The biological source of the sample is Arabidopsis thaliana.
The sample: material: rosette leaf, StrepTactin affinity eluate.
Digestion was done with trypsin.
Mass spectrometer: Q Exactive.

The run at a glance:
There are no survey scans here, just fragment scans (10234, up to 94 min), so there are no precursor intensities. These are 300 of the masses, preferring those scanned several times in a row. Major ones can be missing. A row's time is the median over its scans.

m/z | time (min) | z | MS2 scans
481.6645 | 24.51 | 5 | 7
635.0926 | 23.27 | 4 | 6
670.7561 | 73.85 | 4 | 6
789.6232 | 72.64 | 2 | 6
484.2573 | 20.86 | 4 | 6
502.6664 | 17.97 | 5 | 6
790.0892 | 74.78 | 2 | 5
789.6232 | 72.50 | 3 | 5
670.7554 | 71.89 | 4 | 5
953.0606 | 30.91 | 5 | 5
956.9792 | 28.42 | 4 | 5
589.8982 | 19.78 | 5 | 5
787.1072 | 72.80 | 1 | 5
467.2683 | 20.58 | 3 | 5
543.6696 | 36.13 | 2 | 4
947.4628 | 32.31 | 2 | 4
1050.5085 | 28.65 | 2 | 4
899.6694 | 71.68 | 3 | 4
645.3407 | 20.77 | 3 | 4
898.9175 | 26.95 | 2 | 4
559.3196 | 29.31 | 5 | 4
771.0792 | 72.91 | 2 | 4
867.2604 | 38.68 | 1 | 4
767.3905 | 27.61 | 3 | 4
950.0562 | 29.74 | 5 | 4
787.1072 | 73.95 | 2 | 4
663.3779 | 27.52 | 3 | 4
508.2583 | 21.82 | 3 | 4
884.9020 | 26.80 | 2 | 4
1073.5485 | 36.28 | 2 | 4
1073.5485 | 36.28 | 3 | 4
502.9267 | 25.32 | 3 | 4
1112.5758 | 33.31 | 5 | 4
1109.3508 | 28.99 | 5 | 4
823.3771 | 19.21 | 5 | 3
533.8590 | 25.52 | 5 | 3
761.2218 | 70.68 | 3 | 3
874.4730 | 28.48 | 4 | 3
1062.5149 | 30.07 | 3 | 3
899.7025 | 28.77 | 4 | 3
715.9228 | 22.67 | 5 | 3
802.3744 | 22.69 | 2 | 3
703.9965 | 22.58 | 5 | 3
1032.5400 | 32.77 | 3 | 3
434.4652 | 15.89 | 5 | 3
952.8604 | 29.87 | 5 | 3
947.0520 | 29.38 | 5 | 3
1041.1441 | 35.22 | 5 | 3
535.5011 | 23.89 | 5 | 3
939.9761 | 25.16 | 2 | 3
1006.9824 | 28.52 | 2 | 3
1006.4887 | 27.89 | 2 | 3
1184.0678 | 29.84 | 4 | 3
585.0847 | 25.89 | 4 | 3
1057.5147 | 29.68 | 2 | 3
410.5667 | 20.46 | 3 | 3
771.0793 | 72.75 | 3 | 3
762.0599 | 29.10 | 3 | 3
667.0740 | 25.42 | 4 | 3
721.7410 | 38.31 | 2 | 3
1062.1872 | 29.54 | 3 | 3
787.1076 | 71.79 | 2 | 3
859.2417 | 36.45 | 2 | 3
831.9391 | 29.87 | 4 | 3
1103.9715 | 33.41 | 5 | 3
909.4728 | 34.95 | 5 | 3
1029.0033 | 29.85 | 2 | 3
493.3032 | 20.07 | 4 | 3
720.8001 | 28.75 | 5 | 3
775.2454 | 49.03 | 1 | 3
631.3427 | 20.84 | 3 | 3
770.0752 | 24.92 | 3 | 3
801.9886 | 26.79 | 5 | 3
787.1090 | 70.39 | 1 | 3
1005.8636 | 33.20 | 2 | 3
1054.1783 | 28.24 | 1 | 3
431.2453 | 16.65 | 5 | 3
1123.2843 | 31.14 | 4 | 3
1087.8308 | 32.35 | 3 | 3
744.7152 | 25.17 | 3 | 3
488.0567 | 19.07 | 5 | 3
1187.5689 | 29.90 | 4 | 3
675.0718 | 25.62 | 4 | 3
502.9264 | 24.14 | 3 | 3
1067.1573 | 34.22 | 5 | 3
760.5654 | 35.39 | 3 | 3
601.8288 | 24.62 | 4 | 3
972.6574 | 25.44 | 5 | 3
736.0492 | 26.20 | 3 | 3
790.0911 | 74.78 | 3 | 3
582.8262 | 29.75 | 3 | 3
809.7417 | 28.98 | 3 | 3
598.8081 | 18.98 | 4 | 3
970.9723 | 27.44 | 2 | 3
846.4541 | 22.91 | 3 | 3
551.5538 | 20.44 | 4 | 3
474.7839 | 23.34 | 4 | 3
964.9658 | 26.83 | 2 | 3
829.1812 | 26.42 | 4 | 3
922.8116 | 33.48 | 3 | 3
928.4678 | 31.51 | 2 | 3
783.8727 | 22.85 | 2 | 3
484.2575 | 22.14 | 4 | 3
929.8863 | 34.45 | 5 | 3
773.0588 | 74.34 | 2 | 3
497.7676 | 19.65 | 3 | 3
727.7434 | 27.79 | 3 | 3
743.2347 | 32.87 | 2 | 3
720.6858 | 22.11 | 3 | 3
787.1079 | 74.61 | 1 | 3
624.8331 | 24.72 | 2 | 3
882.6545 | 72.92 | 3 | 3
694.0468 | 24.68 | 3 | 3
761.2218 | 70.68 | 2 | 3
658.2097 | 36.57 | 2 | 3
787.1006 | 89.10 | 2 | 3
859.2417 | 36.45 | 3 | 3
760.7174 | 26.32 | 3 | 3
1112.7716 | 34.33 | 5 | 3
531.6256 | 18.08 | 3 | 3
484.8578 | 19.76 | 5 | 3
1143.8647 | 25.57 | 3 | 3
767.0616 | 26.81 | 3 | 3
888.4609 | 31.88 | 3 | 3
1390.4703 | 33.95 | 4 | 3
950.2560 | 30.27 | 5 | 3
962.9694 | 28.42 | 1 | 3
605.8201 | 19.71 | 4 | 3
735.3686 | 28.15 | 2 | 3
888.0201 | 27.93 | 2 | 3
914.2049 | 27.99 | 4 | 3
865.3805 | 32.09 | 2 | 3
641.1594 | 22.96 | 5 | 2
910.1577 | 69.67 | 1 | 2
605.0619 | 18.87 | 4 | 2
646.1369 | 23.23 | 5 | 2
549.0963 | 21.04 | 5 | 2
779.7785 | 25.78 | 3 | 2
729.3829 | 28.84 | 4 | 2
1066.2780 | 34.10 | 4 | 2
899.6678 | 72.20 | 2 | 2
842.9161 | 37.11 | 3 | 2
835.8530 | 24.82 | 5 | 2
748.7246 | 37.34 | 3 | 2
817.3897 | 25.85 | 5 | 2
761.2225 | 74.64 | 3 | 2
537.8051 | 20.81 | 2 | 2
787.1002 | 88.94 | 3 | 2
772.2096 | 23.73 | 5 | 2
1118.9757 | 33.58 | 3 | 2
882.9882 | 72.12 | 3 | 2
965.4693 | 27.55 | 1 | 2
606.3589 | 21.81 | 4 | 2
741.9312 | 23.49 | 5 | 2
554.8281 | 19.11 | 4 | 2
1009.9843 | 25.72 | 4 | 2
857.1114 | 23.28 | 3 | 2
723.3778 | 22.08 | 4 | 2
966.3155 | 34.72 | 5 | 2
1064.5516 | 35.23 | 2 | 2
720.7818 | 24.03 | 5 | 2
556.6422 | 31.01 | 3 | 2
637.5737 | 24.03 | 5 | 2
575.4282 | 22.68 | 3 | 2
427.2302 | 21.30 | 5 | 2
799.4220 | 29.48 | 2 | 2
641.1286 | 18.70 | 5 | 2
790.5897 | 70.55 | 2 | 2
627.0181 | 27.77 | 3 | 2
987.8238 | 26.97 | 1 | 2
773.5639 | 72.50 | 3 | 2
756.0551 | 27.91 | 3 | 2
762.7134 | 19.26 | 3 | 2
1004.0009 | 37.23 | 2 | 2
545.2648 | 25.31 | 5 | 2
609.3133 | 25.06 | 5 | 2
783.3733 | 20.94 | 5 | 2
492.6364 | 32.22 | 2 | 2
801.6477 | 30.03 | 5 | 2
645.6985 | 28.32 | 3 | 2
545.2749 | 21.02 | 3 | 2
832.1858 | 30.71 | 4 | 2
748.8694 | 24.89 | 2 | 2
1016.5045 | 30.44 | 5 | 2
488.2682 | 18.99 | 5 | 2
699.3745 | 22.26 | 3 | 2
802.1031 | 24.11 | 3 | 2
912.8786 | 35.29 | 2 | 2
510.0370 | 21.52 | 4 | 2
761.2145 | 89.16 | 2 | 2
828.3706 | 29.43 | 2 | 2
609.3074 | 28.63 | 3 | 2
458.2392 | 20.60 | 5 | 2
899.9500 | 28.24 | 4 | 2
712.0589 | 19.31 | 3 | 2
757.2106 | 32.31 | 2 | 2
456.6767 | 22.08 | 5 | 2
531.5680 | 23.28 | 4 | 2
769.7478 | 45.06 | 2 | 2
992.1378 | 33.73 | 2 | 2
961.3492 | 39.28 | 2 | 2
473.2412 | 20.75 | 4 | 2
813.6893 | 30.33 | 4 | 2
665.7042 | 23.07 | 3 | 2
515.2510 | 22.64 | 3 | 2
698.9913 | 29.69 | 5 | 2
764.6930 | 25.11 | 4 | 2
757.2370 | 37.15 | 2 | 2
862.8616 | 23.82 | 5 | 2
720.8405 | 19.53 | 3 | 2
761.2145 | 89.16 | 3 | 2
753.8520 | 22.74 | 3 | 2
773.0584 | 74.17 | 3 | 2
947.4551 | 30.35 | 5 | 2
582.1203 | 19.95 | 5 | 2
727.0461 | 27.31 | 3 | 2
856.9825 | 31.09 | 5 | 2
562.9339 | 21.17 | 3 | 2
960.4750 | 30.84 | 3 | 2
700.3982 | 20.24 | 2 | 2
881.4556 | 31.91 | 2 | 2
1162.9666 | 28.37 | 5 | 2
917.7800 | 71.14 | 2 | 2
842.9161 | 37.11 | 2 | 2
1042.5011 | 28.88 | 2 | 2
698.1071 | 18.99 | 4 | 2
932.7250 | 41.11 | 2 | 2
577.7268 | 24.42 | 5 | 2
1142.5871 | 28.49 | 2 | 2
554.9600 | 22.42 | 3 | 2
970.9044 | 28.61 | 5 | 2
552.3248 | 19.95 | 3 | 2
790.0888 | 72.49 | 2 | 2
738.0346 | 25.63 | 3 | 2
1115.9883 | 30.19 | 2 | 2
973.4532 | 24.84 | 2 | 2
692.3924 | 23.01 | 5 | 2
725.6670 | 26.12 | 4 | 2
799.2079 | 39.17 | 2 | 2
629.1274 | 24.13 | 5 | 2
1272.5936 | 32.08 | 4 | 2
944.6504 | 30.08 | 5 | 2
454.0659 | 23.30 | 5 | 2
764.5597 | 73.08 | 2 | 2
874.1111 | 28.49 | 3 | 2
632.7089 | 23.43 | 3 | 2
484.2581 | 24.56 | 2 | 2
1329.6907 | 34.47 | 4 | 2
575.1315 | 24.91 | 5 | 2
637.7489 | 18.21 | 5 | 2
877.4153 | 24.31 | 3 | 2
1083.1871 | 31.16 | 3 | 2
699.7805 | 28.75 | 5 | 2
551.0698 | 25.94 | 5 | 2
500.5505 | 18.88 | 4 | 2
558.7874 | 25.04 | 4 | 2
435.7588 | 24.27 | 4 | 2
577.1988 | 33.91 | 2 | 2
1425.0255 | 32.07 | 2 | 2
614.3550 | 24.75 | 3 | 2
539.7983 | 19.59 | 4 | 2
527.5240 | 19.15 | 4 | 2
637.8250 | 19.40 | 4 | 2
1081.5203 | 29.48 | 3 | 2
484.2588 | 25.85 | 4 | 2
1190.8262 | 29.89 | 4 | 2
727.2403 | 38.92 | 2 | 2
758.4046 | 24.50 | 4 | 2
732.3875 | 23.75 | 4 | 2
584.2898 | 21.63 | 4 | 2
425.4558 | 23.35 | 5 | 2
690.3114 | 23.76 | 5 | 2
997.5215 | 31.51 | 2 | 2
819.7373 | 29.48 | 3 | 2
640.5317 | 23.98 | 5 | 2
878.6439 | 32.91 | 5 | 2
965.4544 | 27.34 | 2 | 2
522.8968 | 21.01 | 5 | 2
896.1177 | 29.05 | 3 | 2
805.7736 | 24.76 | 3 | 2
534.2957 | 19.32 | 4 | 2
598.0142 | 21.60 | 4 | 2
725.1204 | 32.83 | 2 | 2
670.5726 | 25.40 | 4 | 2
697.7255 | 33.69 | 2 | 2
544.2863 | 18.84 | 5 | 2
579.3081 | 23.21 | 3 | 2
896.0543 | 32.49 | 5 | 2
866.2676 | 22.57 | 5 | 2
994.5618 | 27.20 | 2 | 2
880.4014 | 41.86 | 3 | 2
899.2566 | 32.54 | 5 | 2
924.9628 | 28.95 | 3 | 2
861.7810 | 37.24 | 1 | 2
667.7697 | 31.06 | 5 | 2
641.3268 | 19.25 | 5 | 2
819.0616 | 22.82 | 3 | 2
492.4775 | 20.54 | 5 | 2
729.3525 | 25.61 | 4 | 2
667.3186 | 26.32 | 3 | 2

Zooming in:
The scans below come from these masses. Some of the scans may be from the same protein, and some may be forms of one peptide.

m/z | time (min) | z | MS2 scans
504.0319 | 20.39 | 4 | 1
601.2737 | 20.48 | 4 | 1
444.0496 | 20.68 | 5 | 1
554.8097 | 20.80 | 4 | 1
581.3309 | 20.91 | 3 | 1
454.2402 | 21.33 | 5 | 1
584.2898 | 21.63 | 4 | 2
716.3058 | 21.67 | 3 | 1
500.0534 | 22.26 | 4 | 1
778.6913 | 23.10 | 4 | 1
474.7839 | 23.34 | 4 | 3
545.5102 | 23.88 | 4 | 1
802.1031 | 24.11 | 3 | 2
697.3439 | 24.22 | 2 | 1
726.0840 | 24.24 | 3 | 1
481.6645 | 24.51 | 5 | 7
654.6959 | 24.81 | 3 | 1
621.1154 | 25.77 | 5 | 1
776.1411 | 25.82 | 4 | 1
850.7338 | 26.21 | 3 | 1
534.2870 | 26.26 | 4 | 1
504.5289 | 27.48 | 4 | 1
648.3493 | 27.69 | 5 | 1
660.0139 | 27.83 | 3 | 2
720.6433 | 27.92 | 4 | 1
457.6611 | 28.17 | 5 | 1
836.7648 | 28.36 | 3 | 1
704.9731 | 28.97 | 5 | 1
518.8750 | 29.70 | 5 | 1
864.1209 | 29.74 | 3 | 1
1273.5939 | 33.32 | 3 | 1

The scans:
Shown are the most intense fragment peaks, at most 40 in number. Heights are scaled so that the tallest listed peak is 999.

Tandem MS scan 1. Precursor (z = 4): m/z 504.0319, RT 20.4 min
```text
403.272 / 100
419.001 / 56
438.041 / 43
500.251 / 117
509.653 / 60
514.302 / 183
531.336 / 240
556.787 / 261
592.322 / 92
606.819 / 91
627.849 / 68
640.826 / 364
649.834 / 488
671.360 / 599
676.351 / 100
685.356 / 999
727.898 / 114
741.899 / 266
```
Leading candidate: DREIELRAEVSAIQAKGK (90%)
Protein: Chaperone protein ClpC1, chloroplastic (CLPC1, Q9FI56)
Assigned peaks: 685.356: b12++, 649.834: b11++, 640.826: b11-H2O++, 741.899: b13++, 556.787: b9++, 514.302: y5-NH3, 403.272: y4, 676.351: b12-H2O++

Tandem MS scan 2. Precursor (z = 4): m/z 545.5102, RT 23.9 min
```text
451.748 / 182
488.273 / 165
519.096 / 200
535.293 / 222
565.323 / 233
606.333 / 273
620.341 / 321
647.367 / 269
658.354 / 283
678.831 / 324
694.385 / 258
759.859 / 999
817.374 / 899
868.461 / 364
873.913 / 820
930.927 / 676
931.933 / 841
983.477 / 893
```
Leading candidate: IGFDLDYDEKDSSYN[+0.9840]RIK (85%) / other (15%)
Protein: Chaperone protein ClpC1, chloroplastic (CLPC1, Q9FI56)
Assigned peaks: 759.859: y12++, 817.374: y13++, 983.477: y8, 873.913: y14++, 868.461: y7, 694.385: y5

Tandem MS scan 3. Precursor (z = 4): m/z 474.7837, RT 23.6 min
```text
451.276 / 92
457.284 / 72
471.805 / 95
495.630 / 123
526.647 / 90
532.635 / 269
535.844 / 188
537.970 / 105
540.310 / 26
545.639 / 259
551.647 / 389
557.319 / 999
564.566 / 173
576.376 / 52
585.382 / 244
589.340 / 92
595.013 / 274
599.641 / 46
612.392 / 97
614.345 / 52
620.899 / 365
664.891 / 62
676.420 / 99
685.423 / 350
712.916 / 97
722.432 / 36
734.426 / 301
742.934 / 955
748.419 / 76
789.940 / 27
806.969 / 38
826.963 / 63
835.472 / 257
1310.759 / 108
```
Leading candidate: IIGQDEAVKAISRAIRR (99%)
Protein: Chaperone protein ClpC1, chloroplastic (CLPC1, Q9FI56)
Assigned peaks: 557.319: y15+++, 742.934: y13++, 620.899: y11++, 685.423: y12++, 734.426: y13-NH3++, 595.013: y16+++, 835.472: y15++, 585.382: y10++, 535.844: y9++, 495.630: y13+++, 676.420: y12-H2O++, 612.392: y11-NH3++, 471.805: y8++, 457.284: y12+++, 826.963: y15-NH3++, 576.376: y10-H2O++, 806.969: y14++

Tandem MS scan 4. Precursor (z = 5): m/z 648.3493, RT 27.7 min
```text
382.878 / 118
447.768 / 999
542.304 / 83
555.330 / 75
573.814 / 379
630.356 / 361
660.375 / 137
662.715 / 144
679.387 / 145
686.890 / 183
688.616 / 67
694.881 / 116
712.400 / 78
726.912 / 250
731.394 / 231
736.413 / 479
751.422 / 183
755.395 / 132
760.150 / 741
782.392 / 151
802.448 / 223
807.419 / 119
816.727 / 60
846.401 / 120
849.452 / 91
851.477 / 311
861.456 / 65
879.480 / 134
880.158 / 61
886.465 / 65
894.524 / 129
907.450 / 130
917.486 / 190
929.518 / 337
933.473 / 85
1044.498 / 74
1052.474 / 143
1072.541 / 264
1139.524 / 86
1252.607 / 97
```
Leading candidate: SLDFGERNGYLKGVVTEIIHDPGRGAPLAR (90%)
Protein: Large ribosomal subunit protein uL2z (RPL8A, P46286) (or a close relative)
Assigned peaks: 447.768: y9++, 573.814: y11++, 630.356: y12++, 929.518: y18++, 851.477: y16++, 751.422: y14++, 686.890: y13++, 662.715: y19+++, 894.524: y9, 382.878: y11+++, 1252.607: b11, 1139.524: b10, 933.473: b17++

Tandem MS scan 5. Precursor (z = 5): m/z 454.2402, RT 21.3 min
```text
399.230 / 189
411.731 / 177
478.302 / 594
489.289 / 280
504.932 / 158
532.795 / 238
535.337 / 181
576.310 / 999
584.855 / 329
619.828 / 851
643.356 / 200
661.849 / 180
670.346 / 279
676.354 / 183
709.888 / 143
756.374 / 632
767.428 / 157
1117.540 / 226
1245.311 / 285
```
Leading candidate: LMKAQALGDTSSLEFMRGRR (90%)
Protein: Heat shock protein 90-5, chloroplastic (HSP90-5, Q9SIF2)
Assigned peaks: 576.310: y9++, 619.828: y10++, 756.374: y13++, 670.346: y11++, 532.795: y8++, 643.356: b6, 411.731: y6++

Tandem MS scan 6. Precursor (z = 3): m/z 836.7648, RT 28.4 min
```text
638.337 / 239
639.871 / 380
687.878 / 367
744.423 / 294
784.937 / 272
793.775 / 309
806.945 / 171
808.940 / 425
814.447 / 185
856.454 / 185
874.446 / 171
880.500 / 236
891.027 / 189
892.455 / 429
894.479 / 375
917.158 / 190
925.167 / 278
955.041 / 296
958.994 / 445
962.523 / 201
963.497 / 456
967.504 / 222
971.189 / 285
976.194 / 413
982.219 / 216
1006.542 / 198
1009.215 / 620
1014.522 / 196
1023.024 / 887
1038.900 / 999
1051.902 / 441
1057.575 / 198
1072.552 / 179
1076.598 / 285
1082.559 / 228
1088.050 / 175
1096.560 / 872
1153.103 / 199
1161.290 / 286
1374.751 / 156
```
Leading candidate: IQVRLGEHNIDVLEGNEQFINA (90%)
Protein: Trypsin (P00761, Sus scrofa), a common contaminant
Assigned peaks: 1023.024: b18++, 1096.560: b19++, 958.994: b17++, 808.940: b14++, 894.479: b16++, 687.878: b12++, 744.423: b13++, 638.337: b11++, 1153.103: b20++, 1014.522: b18-NH3++, 1088.050: b19-NH3++, 1374.751: b12

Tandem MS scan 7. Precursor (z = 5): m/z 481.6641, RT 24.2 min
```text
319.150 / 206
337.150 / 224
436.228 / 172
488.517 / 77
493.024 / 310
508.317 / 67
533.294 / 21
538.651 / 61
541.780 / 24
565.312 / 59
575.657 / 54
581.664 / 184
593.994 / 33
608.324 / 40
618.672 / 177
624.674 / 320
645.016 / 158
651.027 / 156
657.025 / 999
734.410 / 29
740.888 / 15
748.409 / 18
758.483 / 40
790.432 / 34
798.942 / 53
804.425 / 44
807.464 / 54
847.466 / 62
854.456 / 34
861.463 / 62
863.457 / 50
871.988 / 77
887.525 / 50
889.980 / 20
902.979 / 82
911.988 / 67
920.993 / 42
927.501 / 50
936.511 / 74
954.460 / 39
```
Leading candidate: HAQVPEEARELEKELRQITK (90%)
Protein: Chaperone protein ClpC1, chloroplastic (CLPC1, Q9FI56)
Assigned peaks: 657.025: y16+++, 624.674: y15+++, 319.150: b3-H2O, 581.664: y14+++, 436.228: b4, 871.988: y14++, 936.511: y15++, 508.317: y8++, 538.651: y13+++, 807.464: y13++, 798.942: y13-NH3++, 927.501: y15-H2O++, 887.525: y7, 758.483: y6

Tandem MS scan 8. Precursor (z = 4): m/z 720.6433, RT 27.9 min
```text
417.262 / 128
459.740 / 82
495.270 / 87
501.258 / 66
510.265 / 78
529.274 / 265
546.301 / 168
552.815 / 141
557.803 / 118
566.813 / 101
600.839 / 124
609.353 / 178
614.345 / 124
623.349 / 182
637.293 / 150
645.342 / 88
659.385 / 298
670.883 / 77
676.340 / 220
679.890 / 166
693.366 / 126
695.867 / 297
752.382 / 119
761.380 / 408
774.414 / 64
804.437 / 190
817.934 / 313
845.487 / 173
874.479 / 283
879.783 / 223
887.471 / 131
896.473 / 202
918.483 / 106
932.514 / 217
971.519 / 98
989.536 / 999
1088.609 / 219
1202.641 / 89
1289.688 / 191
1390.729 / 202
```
Leading candidate: GRTVDFKNTLLIMTSNVGSSVIEKGGR (99%)
Protein: Chaperone protein ClpC1, chloroplastic (CLPC1, Q9FI56) (or a close relative)
Assigned peaks: 989.536: y10, 761.380: y15++, 817.934: y16++, 659.385: y6, 695.867: y14++, 874.479: y17++, 529.274: b5, 676.340: b6, 1088.609: y11, 932.514: y9, 896.473: b16++, 1390.729: y14, 1289.688: y13, 804.437: b7, 623.349: b11++, 845.487: y8, 546.301: y5, 679.890: b12++, 887.471: b16-H2O++, 417.262: y4, 614.345: b11-H2O++, 752.382: y15-H2O++, 557.803: b10-H2O++, 918.483: b8, 566.813: b10++, 971.519: y10-H2O, 1202.641: y12, 645.342: y13++, 495.270: y10++, 459.740: b8++, 510.265: b9++, 670.883: b12-H2O++, 501.258: b9-H2O++

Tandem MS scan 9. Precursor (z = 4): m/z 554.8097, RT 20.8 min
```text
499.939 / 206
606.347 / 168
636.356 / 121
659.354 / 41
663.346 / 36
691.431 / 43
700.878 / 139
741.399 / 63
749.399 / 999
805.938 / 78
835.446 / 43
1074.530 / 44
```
Leading candidate: LRHAQLPEEARELEKQLR (60%) / other (40%)
Protein: Chaperone protein ClpC2, chloroplastic (CLPC2, Q9SXJ7), if the peptide is right
Assigned peaks: 749.399: y12++, 499.939: y12+++, 606.347: b5, 700.878: y11++, 636.356: y10++, 805.938: y13++

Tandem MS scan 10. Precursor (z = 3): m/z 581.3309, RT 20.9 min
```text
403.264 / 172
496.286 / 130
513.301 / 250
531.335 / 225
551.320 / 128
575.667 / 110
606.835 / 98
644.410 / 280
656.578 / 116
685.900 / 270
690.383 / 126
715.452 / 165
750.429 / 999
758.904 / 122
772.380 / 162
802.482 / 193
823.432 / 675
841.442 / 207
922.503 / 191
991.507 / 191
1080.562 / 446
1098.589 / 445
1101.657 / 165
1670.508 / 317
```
Leading candidate: EIELRAEVSAIQAKGK (99%)
Protein: Chaperone protein ClpC1, chloroplastic (CLPC1, Q9FI56)
Assigned peaks: 750.429: y14++, 823.432: b7-H2O, 1080.562: b10-H2O, 1098.589: b10, 644.410: y6, 685.900: y13++, 531.335: y5, 841.442: b7, 802.482: y8, 922.503: b8-H2O, 403.264: y4, 715.452: y7, 551.320: y11++, 575.667: p-NH3+++

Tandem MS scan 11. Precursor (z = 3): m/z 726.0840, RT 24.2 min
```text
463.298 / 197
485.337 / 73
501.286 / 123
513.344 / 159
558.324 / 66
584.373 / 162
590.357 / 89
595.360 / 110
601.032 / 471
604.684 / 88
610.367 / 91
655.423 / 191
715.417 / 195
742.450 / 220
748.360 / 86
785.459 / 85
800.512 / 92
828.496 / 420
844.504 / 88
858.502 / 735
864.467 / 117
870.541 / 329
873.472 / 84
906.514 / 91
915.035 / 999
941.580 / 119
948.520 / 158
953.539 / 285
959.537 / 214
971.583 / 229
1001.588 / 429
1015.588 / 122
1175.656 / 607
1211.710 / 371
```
Leading candidate: KAISIAASKMPIKTQFIISE (99%)
Protein: Large ribosomal subunit protein uL16c (rpl16, P56793)
Assigned peaks: 915.035: b17++, 858.502: b16++, 1175.656: y10, 1001.588: b10, 1211.710: b12, 870.541: b9, 971.583: b18++, 742.450: b8, 715.417: PIKTQF internal, 655.423: b7, 584.373: b6, 513.344: b5, 948.520: y8-NH3, 501.286: b10++, 1015.588: y19-H2O++, 906.514: b17-NH3++

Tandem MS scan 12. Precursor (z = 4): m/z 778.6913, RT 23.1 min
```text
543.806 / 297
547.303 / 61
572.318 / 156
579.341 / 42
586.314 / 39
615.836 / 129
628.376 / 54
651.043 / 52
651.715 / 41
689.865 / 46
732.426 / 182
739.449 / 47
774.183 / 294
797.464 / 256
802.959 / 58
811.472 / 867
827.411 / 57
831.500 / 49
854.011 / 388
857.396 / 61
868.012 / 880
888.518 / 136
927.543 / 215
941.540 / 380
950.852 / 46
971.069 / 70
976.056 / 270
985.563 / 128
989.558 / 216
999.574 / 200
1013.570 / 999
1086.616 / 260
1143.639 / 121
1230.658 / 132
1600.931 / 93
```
Leading candidate: ARVGLKNPNRPIASFIFSGPTGVGKSELAK (90%)
Protein: Chaperone protein ClpC1, chloroplastic (CLPC1, Q9FI56) (or a close relative)
Assigned peaks: 1013.570: b19++, 868.012: b16++, 811.472: b15++, 941.540: b17++, 543.806: y11++, 774.183: p-H2O++++, 976.056: b18-H2O++, 1086.616: y11, 989.558: y10, 732.426: y7, 572.318: y12++, 888.518: y9, 1230.658: y13, 615.836: y13++, 1143.639: y12, 547.303: y5, 802.959: b15-NH3++, 831.500: y8, 739.449: b7

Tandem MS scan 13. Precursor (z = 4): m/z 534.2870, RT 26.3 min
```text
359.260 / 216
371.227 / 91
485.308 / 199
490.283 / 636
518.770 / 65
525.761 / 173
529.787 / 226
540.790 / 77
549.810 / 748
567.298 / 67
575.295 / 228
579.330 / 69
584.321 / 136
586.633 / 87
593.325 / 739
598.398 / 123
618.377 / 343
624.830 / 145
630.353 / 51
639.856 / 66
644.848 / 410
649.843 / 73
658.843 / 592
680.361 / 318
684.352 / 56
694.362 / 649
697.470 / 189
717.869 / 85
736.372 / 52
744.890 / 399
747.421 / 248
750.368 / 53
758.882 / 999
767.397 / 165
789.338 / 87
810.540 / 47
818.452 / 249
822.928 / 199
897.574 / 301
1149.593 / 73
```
Leading candidate: RAIMRLLEDSMAEKMLAR (90%)
Protein: Chaperone protein ClpC1, chloroplastic (CLPC1, Q9FI56)
Assigned peaks: 758.882: b13++, 549.810: b9++, 593.325: b10++, 694.362: b12++, 490.283: y4, 658.843: b11++, 744.890: y13-H2O++, 618.377: y5, 818.452: y7, 747.421: y6, 529.787: p-H2O++++, 822.928: b14++, 584.321: b10-H2O++, 371.227: b6++, 649.843: b11-H2O++, 518.770: y9++, 750.368: b13-NH3++

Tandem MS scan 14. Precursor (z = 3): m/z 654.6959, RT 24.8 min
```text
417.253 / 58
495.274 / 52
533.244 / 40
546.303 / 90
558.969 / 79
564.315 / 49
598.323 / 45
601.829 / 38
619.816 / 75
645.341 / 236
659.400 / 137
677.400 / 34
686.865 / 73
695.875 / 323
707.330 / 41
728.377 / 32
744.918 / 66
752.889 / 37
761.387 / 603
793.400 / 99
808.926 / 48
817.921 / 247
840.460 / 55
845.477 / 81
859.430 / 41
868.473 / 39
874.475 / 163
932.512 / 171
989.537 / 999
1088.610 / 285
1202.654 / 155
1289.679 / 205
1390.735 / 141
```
Compared with scan 8, this peptide measures about 917.48 Da lighter. The peaks in common include scan 8's y11, y12, y13, y13++, y14, y14++, y15++ and y16++.
Leading candidate: TLLIMTSNVGSSVIEKGGR (99%)
Protein: Chaperone protein ClpC1, chloroplastic (CLPC1, Q9FI56) (or a close relative)
Assigned peaks: 989.537: y10, 761.387: y15++, 695.875: y14++, 1088.610: y11, 817.921: y16++, 645.341: y13++, 1289.679: y13, 932.512: y9, 874.475: b8, 1202.654: y12, 1390.735: y14, 546.303: y5, 845.477: y8, 686.865: y14-H2O++, 417.253: y4, 495.274: y10++, 808.926: y16-H2O++, 601.829: y12++, 752.889: y15-NH3++

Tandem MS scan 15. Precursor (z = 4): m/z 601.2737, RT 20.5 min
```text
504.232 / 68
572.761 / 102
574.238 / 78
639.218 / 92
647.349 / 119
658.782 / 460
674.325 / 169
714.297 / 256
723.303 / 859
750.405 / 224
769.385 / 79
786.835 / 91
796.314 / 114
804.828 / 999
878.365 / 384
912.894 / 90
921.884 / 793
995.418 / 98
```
Leading candidate: NKGLFSFYEDGHQEC[+57.0215]C[+57.0215]RVR (90%)
Protein: 5'-adenylylsulfate reductase 2, chloroplastic (APR2, P92981)
Assigned peaks: 804.828: y12++, 723.303: y11++, 921.884: y14++, 658.782: y10++, 878.365: y13++, 714.297: y11-H2O++, 647.349: b6, 796.314: y12-NH3++, 572.761: y8++, 995.418: y15++, 504.232: y7++

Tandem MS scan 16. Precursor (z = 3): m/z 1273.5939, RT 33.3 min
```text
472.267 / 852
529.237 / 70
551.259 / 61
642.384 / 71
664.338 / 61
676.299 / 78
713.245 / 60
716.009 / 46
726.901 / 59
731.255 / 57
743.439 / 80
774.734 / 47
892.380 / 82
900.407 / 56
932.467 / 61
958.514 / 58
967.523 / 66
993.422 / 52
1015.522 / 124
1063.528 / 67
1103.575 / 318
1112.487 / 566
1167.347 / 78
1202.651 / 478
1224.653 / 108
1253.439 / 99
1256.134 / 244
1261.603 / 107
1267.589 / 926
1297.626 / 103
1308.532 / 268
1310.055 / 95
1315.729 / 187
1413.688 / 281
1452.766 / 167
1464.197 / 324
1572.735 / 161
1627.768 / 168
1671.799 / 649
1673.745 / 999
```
Leading candidate: EMSKAESETGEEGPMVTESDIQ[+0.9840]HIVSSWTGIPVEK (70%) / other (30%)
Protein: Chaperone protein ClpC1, chloroplastic (CLPC1, Q9FI56), if the peptide is right
Assigned peaks: 1267.589: p-H2O+++, 472.267: y4, 1202.651: y11, 1464.197: y27++, 1103.575: y10, 1413.688: y26++, 1308.532: b12, 1256.134: y23++, 1315.729: y12, 1627.768: y30-H2O++, 1452.766: y13, 892.380: b8, 743.439: y7, 676.299: b6, 642.384: y6, 529.237: b5-H2O, 726.901: y13++, 993.422: b9

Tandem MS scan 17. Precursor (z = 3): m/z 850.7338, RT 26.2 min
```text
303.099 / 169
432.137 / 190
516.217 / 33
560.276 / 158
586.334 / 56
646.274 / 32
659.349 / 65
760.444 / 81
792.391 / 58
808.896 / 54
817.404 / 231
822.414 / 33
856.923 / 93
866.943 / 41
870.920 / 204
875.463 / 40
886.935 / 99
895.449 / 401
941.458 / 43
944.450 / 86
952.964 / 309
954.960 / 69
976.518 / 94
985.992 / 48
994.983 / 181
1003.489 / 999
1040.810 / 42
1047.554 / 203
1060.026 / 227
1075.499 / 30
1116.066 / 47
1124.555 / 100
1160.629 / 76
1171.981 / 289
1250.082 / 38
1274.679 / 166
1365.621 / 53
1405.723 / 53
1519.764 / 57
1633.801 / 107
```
Leading candidate: [+42.0106]-MEEITDGVNNMNLATDSQKKNR (99%)
Protein: Uncharacterized protein At2g34160 (At2g34160, O22969)
Assigned peaks: 1003.489: y18++, 895.449: y16++, 952.964: y17++, 817.404: y14++, 1060.026: y19++, 1047.554: y9, 432.137: b3, 994.983: y18-NH3++, 303.099: b2, 1274.679: y11, 1633.801: y14, 1124.555: y20++, 886.935: y16-NH3++, 976.518: y8, 944.450: y17-NH3++, 760.444: y6, 1160.629: y10, 1519.764: y13, 808.896: y14-NH3++, 1405.723: y12, 866.943: y15++, 875.463: y7, 646.274: b5

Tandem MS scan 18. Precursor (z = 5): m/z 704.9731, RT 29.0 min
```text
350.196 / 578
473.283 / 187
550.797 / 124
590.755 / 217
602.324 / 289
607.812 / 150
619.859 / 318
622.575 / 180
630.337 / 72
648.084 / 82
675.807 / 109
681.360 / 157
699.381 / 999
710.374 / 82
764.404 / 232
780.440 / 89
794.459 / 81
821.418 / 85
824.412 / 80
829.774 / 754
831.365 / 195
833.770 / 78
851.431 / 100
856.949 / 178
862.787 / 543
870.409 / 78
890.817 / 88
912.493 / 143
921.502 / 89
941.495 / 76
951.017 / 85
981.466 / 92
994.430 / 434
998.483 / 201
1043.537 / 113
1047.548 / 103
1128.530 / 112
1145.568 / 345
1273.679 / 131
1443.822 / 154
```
Leading candidate: MGSGKGSPEYWVAVVKPGKILYEMGGVPENIAR at M+1 (90%)
Protein: Large ribosomal subunit protein uL16c (rpl16, P56793)
Assigned peaks: 699.381: y6, 350.196: y6++, 994.430: b10, 602.324: y5, 590.755: b11++, 831.365: b9, 473.283: y4, 681.360: y6-H2O, 912.493: y9, 1043.537: y10, 675.807: b13++, 780.440: y7-H2O

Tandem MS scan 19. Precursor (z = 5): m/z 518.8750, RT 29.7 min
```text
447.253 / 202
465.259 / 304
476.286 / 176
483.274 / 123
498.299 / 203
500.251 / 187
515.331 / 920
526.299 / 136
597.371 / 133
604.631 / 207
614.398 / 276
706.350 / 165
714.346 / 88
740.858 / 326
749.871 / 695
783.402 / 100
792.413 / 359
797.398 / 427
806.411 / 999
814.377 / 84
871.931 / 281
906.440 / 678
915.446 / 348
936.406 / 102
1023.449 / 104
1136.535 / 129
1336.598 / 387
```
Leading candidate: AIKYPSEHRDVDSLMSFVNLLR (90%)
Protein: 5'-adenylylsulfate reductase 2, chloroplastic (APR2, P92981)
Assigned peaks: 806.411: b14++, 515.331: y4, 749.871: b13++, 906.440: b16-H2O++, 797.398: b14-H2O++, 915.446: b16++, 740.858: b13-H2O++, 871.931: b15++, 614.398: y5, 498.299: y4-NH3, 500.251: b13+++, 476.286: b4, 706.350: b12++, 597.371: y5-NH3

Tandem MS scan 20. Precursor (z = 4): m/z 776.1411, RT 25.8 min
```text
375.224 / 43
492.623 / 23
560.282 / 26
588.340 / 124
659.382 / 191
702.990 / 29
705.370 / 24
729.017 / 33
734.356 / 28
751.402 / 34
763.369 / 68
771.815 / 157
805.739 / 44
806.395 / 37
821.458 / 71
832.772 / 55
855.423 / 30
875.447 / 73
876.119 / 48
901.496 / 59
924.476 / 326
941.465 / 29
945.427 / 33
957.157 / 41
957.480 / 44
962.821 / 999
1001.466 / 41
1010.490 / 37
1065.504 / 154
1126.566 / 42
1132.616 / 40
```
Leading candidate: SQDFEMAGSHRDREIELKAEIANVLSR (90%)
Protein: Chaperone protein ClpC2, chloroplastic (CLPC2, Q9SXJ7)
Assigned peaks: 962.821: y25+++, 924.476: y24+++, 659.382: y6, 1065.504: b18++, 588.340: y5, 875.447: y23+++, 901.496: y8, 1001.466: b17++, 734.356: b19+++

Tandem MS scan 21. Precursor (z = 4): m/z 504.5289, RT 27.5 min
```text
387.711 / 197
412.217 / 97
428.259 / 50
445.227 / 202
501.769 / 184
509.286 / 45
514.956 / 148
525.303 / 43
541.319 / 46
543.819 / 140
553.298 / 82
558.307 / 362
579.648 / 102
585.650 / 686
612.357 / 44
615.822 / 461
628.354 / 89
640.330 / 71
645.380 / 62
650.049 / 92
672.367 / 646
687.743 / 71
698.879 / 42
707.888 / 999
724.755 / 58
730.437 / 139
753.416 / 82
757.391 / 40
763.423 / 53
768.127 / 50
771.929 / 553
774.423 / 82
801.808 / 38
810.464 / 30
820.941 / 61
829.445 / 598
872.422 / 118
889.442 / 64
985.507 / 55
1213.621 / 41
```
Leading candidate: FLPDKAIDLIDEAGSRVR (99%)
Protein: Chaperone protein ClpC1, chloroplastic (CLPC1, Q9FI56) (or a close relative)
Assigned peaks: 707.888: y13++, 585.650: y16+++, 672.367: b6, 829.445: y15++, 771.929: y14++, 615.822: y11++, 558.307: y10++, 445.227: y8++, 387.711: y7++, 501.769: y9++, 514.956: y14+++, 872.422: y8-NH3, 412.217: PDKA internal, 628.354: y6-NH3, 774.423: y7, 553.298: y15+++, 640.330: PDKAID internal, 889.442: y8, 645.380: y6, 820.941: y15-NH3++, 985.507: y9-NH3, 763.423: y14-NH3++, 525.303: PDKAI internal, 698.879: y13-H2O++, 1213.621: y11-NH3, 757.391: y7-NH3

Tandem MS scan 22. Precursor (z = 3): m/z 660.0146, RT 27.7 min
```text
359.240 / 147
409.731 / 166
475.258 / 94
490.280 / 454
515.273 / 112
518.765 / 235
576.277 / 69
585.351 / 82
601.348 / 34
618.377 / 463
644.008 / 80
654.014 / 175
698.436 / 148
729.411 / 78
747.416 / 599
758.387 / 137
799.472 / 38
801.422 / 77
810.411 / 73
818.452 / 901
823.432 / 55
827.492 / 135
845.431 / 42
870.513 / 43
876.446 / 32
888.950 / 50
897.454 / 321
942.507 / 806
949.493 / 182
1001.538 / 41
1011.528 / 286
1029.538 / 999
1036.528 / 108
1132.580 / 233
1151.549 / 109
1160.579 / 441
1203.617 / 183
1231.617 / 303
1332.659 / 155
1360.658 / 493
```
Compared with scan 13, the neutral mass is about 156.10 Da lighter. The peaks in common include that scan's y4, y5, y6, y7 and y9++. Moved by the same mass, divided by the ion's charge: scan 13's b10++ to 515.273 (b9++ here).
Leading candidate: AIMRLLEDSMAEKMLAR (99%)
Protein: Chaperone protein ClpC1, chloroplastic (CLPC1, Q9FI56)
Assigned peaks: 1029.538: b9, 818.452: y7, 942.507: b8, 747.416: y6, 1360.658: b12, 618.377: y5, 490.280: y4, 1160.579: b10, 897.454: y15++, 1231.617: b11, 1011.528: b9-H2O, 518.765: y9++, 1132.580: a10, 1203.617: a11, 949.493: y8, 654.014: p-H2O+++, 409.731: y7++, 1332.659: a12, 698.436: b6, 359.240: y3, 515.273: b9++, 1151.549: y10, 1036.528: y9, 585.351: b5, 729.411: y6-H2O, 801.422: y7-NH3, 576.277: y10++, 888.950: y15-NH3++, 1001.538: a9, 601.348: y5-NH3

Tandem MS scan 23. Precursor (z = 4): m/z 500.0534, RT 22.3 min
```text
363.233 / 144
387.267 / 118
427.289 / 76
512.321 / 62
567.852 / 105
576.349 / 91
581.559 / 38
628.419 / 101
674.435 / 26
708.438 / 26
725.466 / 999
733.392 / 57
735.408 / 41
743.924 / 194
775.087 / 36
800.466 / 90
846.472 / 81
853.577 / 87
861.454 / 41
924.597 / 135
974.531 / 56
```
Leading candidate: LGVKIYGDQVAKPGAIIVR (99%)
Protein: Large ribosomal subunit protein bL27c (RPL27, Q9FLN4)
Assigned peaks: 725.466: y7, 743.924: y14++, 363.233: y7++, 924.597: y9, 387.267: y3, 567.852: y11-NH3++, 628.419: y6, 800.466: y15++, 853.577: y8, 846.472: b8, 427.289: y8++, 974.531: b9, 735.408: y14-NH3++, 708.438: y7-NH3, 674.435: b6

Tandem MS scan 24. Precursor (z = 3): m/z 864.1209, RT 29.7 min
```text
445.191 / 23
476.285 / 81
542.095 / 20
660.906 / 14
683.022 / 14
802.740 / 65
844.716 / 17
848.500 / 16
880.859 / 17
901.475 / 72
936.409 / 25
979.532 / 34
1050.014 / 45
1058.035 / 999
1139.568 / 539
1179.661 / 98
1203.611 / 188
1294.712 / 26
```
Leading candidate: AIKYPSEHRDVDSLMSFVNLLR (90%)
Protein: 5'-adenylylsulfate reductase 2, chloroplastic (APR2, P92981)
Assigned peaks: 1058.035: y18++, 1139.568: y19++, 1203.611: y20++, 1179.661: y10, 476.285: b4, 901.475: y15++, 802.740: y20+++, 979.532: y8, 848.500: y7

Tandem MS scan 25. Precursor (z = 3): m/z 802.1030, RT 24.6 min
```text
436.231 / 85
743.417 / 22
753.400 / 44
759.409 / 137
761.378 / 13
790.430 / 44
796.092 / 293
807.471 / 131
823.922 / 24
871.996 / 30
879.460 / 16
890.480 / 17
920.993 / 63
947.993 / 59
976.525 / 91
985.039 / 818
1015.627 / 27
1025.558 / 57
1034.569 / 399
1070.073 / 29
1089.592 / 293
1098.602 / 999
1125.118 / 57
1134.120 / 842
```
Same neutral mass as scan 7, in a different charge state and at about the same time. The peaks in common include that scan's b4, y13++ and y14++.
Leading candidate: HAQVPEEARELEKELRQITK (90%)
Protein: Chaperone protein ClpC1, chloroplastic (CLPC1, Q9FI56)
Assigned peaks: 1098.602: y18++, 1134.120: y19++, 985.039: y16++, 1034.569: y17++, 1089.592: y18-H2O++, 807.471: y13++, 976.525: y16-NH3++, 436.231: b4, 1125.118: y19-H2O++, 871.996: y14++, 1070.073: b18-H2O++, 1015.627: y8

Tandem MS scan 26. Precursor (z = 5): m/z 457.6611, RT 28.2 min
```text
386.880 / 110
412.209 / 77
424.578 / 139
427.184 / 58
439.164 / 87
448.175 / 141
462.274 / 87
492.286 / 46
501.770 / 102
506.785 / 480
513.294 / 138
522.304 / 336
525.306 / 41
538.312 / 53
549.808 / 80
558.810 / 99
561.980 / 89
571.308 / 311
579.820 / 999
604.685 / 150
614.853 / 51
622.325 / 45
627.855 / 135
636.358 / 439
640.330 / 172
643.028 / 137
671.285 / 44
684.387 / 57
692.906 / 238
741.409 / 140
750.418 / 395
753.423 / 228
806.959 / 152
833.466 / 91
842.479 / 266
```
Relative to scan 21, this peptide measures about 269.18 Da heavier. Moved by the same mass, divided by the ion's charge: scan 21's y7++ to 522.304 (y9++ here), y8++ to 579.820 (y10++ here), y9++ to 636.358 (y11++ here), y10++ to 692.906 (y12++ here), y11++ to 750.418 (y13++ here).
Leading candidate: FLPDKAIDLIDEAGSRVRLR (90%)
Protein: Chaperone protein ClpC1, chloroplastic (CLPC1, Q9FI56) (or a close relative)
Assigned peaks: 579.820: y10++, 636.358: y11++, 750.418: y13++, 522.304: y9++, 571.308: y10-NH3++, 842.479: y15++, 692.906: y12++, 640.330: PDKAID internal, 806.959: y14++, 604.685: y16+++, 741.409: y13-H2O++, 424.578: y11+++, 513.294: y9-H2O++, 643.028: y17+++, 627.855: y11-NH3++, 386.880: y10+++, 833.466: y15-H2O++, 561.980: y15+++, 462.274: y12+++, 684.387: y12-NH3++, 538.312: y14+++, 525.306: PDKAI internal

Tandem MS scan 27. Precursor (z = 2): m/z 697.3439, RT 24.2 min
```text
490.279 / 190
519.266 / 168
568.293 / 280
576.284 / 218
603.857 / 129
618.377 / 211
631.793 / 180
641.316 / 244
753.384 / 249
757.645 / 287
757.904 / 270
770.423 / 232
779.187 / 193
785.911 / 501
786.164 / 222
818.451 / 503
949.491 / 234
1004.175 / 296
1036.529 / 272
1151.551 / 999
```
Against scan 22, the neutral mass is about 584.35 Da lighter. Shared peaks include that scan's y4, y5, y7, y8, y9, y10 and y10++.
Leading candidate: LEDSMAEKMLAR (99%)
Protein: Chaperone protein ClpC1, chloroplastic (CLPC1, Q9FI56)
Assigned peaks: 1151.551: y10, 818.451: y7, 1036.529: y9, 949.491: y8, 576.284: y10++, 618.377: y5, 490.279: y4, 631.793: y11-H2O++

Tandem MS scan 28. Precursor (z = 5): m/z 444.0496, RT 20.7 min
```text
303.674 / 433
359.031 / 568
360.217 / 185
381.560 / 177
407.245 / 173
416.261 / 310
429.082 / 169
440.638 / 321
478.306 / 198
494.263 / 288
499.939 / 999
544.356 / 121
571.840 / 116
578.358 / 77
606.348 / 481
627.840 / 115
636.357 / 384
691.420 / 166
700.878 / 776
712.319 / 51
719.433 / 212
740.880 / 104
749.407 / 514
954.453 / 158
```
Leading candidate: LRHAQLPEEARELEKQLR (90%)
Protein: Chaperone protein ClpC2, chloroplastic (CLPC2, Q9SXJ7)
Assigned peaks: 499.939: y12+++, 700.878: y11++, 749.407: y12++, 606.348: b5, 303.674: b5++, 636.357: y10++, 416.261: y3, 719.433: b6, 360.217: b6++, 381.560: y9+++, 544.356: y4, 571.840: y9++, 627.840: y10-NH3++

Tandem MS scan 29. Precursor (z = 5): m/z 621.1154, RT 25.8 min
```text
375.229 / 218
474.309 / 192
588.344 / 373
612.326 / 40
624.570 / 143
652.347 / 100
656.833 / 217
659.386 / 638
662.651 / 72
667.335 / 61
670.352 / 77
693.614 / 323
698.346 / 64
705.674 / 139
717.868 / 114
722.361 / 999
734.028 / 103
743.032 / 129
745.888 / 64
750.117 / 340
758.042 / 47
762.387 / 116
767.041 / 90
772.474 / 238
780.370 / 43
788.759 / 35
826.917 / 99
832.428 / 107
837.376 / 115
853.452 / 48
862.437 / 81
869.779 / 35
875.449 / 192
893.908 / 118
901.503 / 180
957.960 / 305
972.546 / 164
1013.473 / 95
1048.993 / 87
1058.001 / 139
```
Same neutral mass as scan 20, at another charge and at about the same time. Recurring here: scan 20's y5, y6, y8 and y23+++.
Leading candidate: SQDFEMAGSHRDREIELKAEIANVLSR (90%)
Protein: Chaperone protein ClpC2, chloroplastic (CLPC2, Q9SXJ7)
Assigned peaks: 659.386: y6, 588.344: y5, 772.474: y7, 375.229: y3, 474.309: y4, 875.449: y23+++, 901.503: y8, 972.546: y9, 832.428: y22+++, 788.759: y21+++

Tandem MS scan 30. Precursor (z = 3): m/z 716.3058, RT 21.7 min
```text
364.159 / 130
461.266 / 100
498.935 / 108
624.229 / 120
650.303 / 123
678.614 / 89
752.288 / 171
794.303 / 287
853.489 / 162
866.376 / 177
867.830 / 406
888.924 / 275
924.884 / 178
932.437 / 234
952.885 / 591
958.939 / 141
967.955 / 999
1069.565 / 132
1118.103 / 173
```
Leading candidate: NKGLFSFYEDGHQEC[+57.0215]C[+57.0215]R (90%)
Protein: 5'-adenylylsulfate reductase 2, chloroplastic (APR2, P92981) (or a close relative)
Assigned peaks: 952.885: y15++, 867.830: y13++, 794.303: y12++, 752.288: y5, 624.229: y4

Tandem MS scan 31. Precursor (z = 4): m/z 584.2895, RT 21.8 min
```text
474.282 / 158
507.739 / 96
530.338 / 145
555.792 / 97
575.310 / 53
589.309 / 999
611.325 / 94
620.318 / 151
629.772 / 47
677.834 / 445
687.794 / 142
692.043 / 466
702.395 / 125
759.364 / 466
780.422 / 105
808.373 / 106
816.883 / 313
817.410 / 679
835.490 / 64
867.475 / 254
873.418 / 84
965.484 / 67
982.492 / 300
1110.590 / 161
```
Leading candidate: RIGFDLDYDEKDSSYNRIK (99%)
Protein: Chaperone protein ClpC1, chloroplastic (CLPC1, Q9FI56)
Assigned peaks: 589.309: b5, 817.410: b7, 759.364: y12++, 677.834: y11++, 816.883: y13++, 982.492: y8, 867.475: y7, 1110.590: y9, 474.282: b4, 620.318: y10++, 530.338: y4, 702.395: b6, 808.373: y13-NH3++, 555.792: y9++, 873.418: y14++

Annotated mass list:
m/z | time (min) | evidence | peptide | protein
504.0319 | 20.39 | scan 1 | DREIELRAEVSAIQAKGK | CLPC1
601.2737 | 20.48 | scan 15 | NKGLFSFYEDGHQEC[+57.0215]C[+57.0215]RVR | APR2
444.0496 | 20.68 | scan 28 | LRHAQLPEEARELEKQLR | CLPC2
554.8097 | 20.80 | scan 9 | LRHAQLPEEARELEKQLR (uncertain) | CLPC2, if the peptide is right
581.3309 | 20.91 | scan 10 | EIELRAEVSAIQAKGK | CLPC1
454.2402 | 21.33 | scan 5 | LMKAQALGDTSSLEFMRGRR | HSP90-5
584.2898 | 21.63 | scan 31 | RIGFDLDYDEKDSSYNRIK | CLPC1
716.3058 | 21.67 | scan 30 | NKGLFSFYEDGHQEC[+57.0215]C[+57.0215]R | APR2 (or a close relative)
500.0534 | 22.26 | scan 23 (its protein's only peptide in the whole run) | LGVKIYGDQVAKPGAIIVR | RPL27 (rests on one peptide)
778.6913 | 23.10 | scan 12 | ARVGLKNPNRPIASFIFSGPTGVGKSELAK | CLPC1 (or a close relative)
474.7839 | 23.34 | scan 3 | IIGQDEAVKAISRAIRR | CLPC1
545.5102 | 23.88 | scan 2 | IGFDLDYDEKDSSYN[+0.9840]RIK | CLPC1
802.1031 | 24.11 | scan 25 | HAQVPEEARELEKELRQITK | CLPC1
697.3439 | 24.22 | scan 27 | LEDSMAEKMLAR | CLPC1
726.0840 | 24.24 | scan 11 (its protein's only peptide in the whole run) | KAISIAASKMPIKTQFIISE | rpl16 (rests on one peptide)
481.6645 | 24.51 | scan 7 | HAQVPEEARELEKELRQITK | CLPC1
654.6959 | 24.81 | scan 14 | TLLIMTSNVGSSVIEKGGR | CLPC1 (or a close relative)
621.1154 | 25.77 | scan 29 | SQDFEMAGSHRDREIELKAEIANVLSR | CLPC2
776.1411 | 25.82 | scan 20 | SQDFEMAGSHRDREIELKAEIANVLSR | CLPC2
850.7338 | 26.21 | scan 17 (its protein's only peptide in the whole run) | [+42.0106]-MEEITDGVNNMNLATDSQKKNR | At2g34160 (rests on one peptide)
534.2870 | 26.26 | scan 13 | RAIMRLLEDSMAEKMLAR | CLPC1
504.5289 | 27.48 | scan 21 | FLPDKAIDLIDEAGSRVR | CLPC1 (or a close relative)
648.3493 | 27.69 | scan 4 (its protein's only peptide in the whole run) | SLDFGERNGYLKGVVTEIIHDPGRGAPLAR | RPL8A (or a close relative) (rests on one peptide)
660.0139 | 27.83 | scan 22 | AIMRLLEDSMAEKMLAR | CLPC1
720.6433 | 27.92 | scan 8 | GRTVDFKNTLLIMTSNVGSSVIEKGGR | CLPC1 (or a close relative)
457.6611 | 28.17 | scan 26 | FLPDKAIDLIDEAGSRVRLR | CLPC1 (or a close relative)
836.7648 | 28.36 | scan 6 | IQVRLGEHNIDVLEGNEQFINA | Trypsin (P00761) of Sus scrofa, a contaminant
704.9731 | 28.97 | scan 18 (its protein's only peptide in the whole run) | MGSGKGSPEYWVAVVKPGKILYEMGGVPENIAR at M+1 | rpl16 (rests on one peptide)
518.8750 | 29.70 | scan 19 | AIKYPSEHRDVDSLMSFVNLLR | APR2
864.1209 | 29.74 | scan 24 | AIKYPSEHRDVDSLMSFVNLLR | APR2
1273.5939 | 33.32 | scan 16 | EMSKAESETGEEGPMVTESDIQ[+0.9840]HIVSSWTGIPVEK (uncertain) | CLPC1, if the peptide is right

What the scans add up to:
- Scans 1, 2, 3, 7, 8, 10, 12, 13, 14, 21, 22, 25, 26, 27 and 31: 14 peptides of Chaperone protein ClpC1, chloroplastic (CLPC1, Q9FI56). These scans cover residues 480-519, 538-555, 610-656, 744-789 and 870-887 of its 929 residues. 5 of the peptides could also come from a close relative. Scan 16 may belong here too.
- Scans 11 and 18: 2 peptides of Large ribosomal subunit protein uL16c (rpl16, P56793). These scans cover residues 83-135 of its 135 residues.
- Scans 15, 19, 24 and 30: 3 peptides of 5'-adenylylsulfate reductase 2, chloroplastic (APR2, P92981). These scans cover residues 180-198 and 433-454 of its 454 residues. 1 of the peptides could also come from a close relative.
- Scans 20, 28 and 29: 2 peptides of Chaperone protein ClpC2, chloroplastic (CLPC2, Q9SXJ7). These scans cover residues 519-536 and 548-574 of its 952 residues. Scan 9 may belong here too.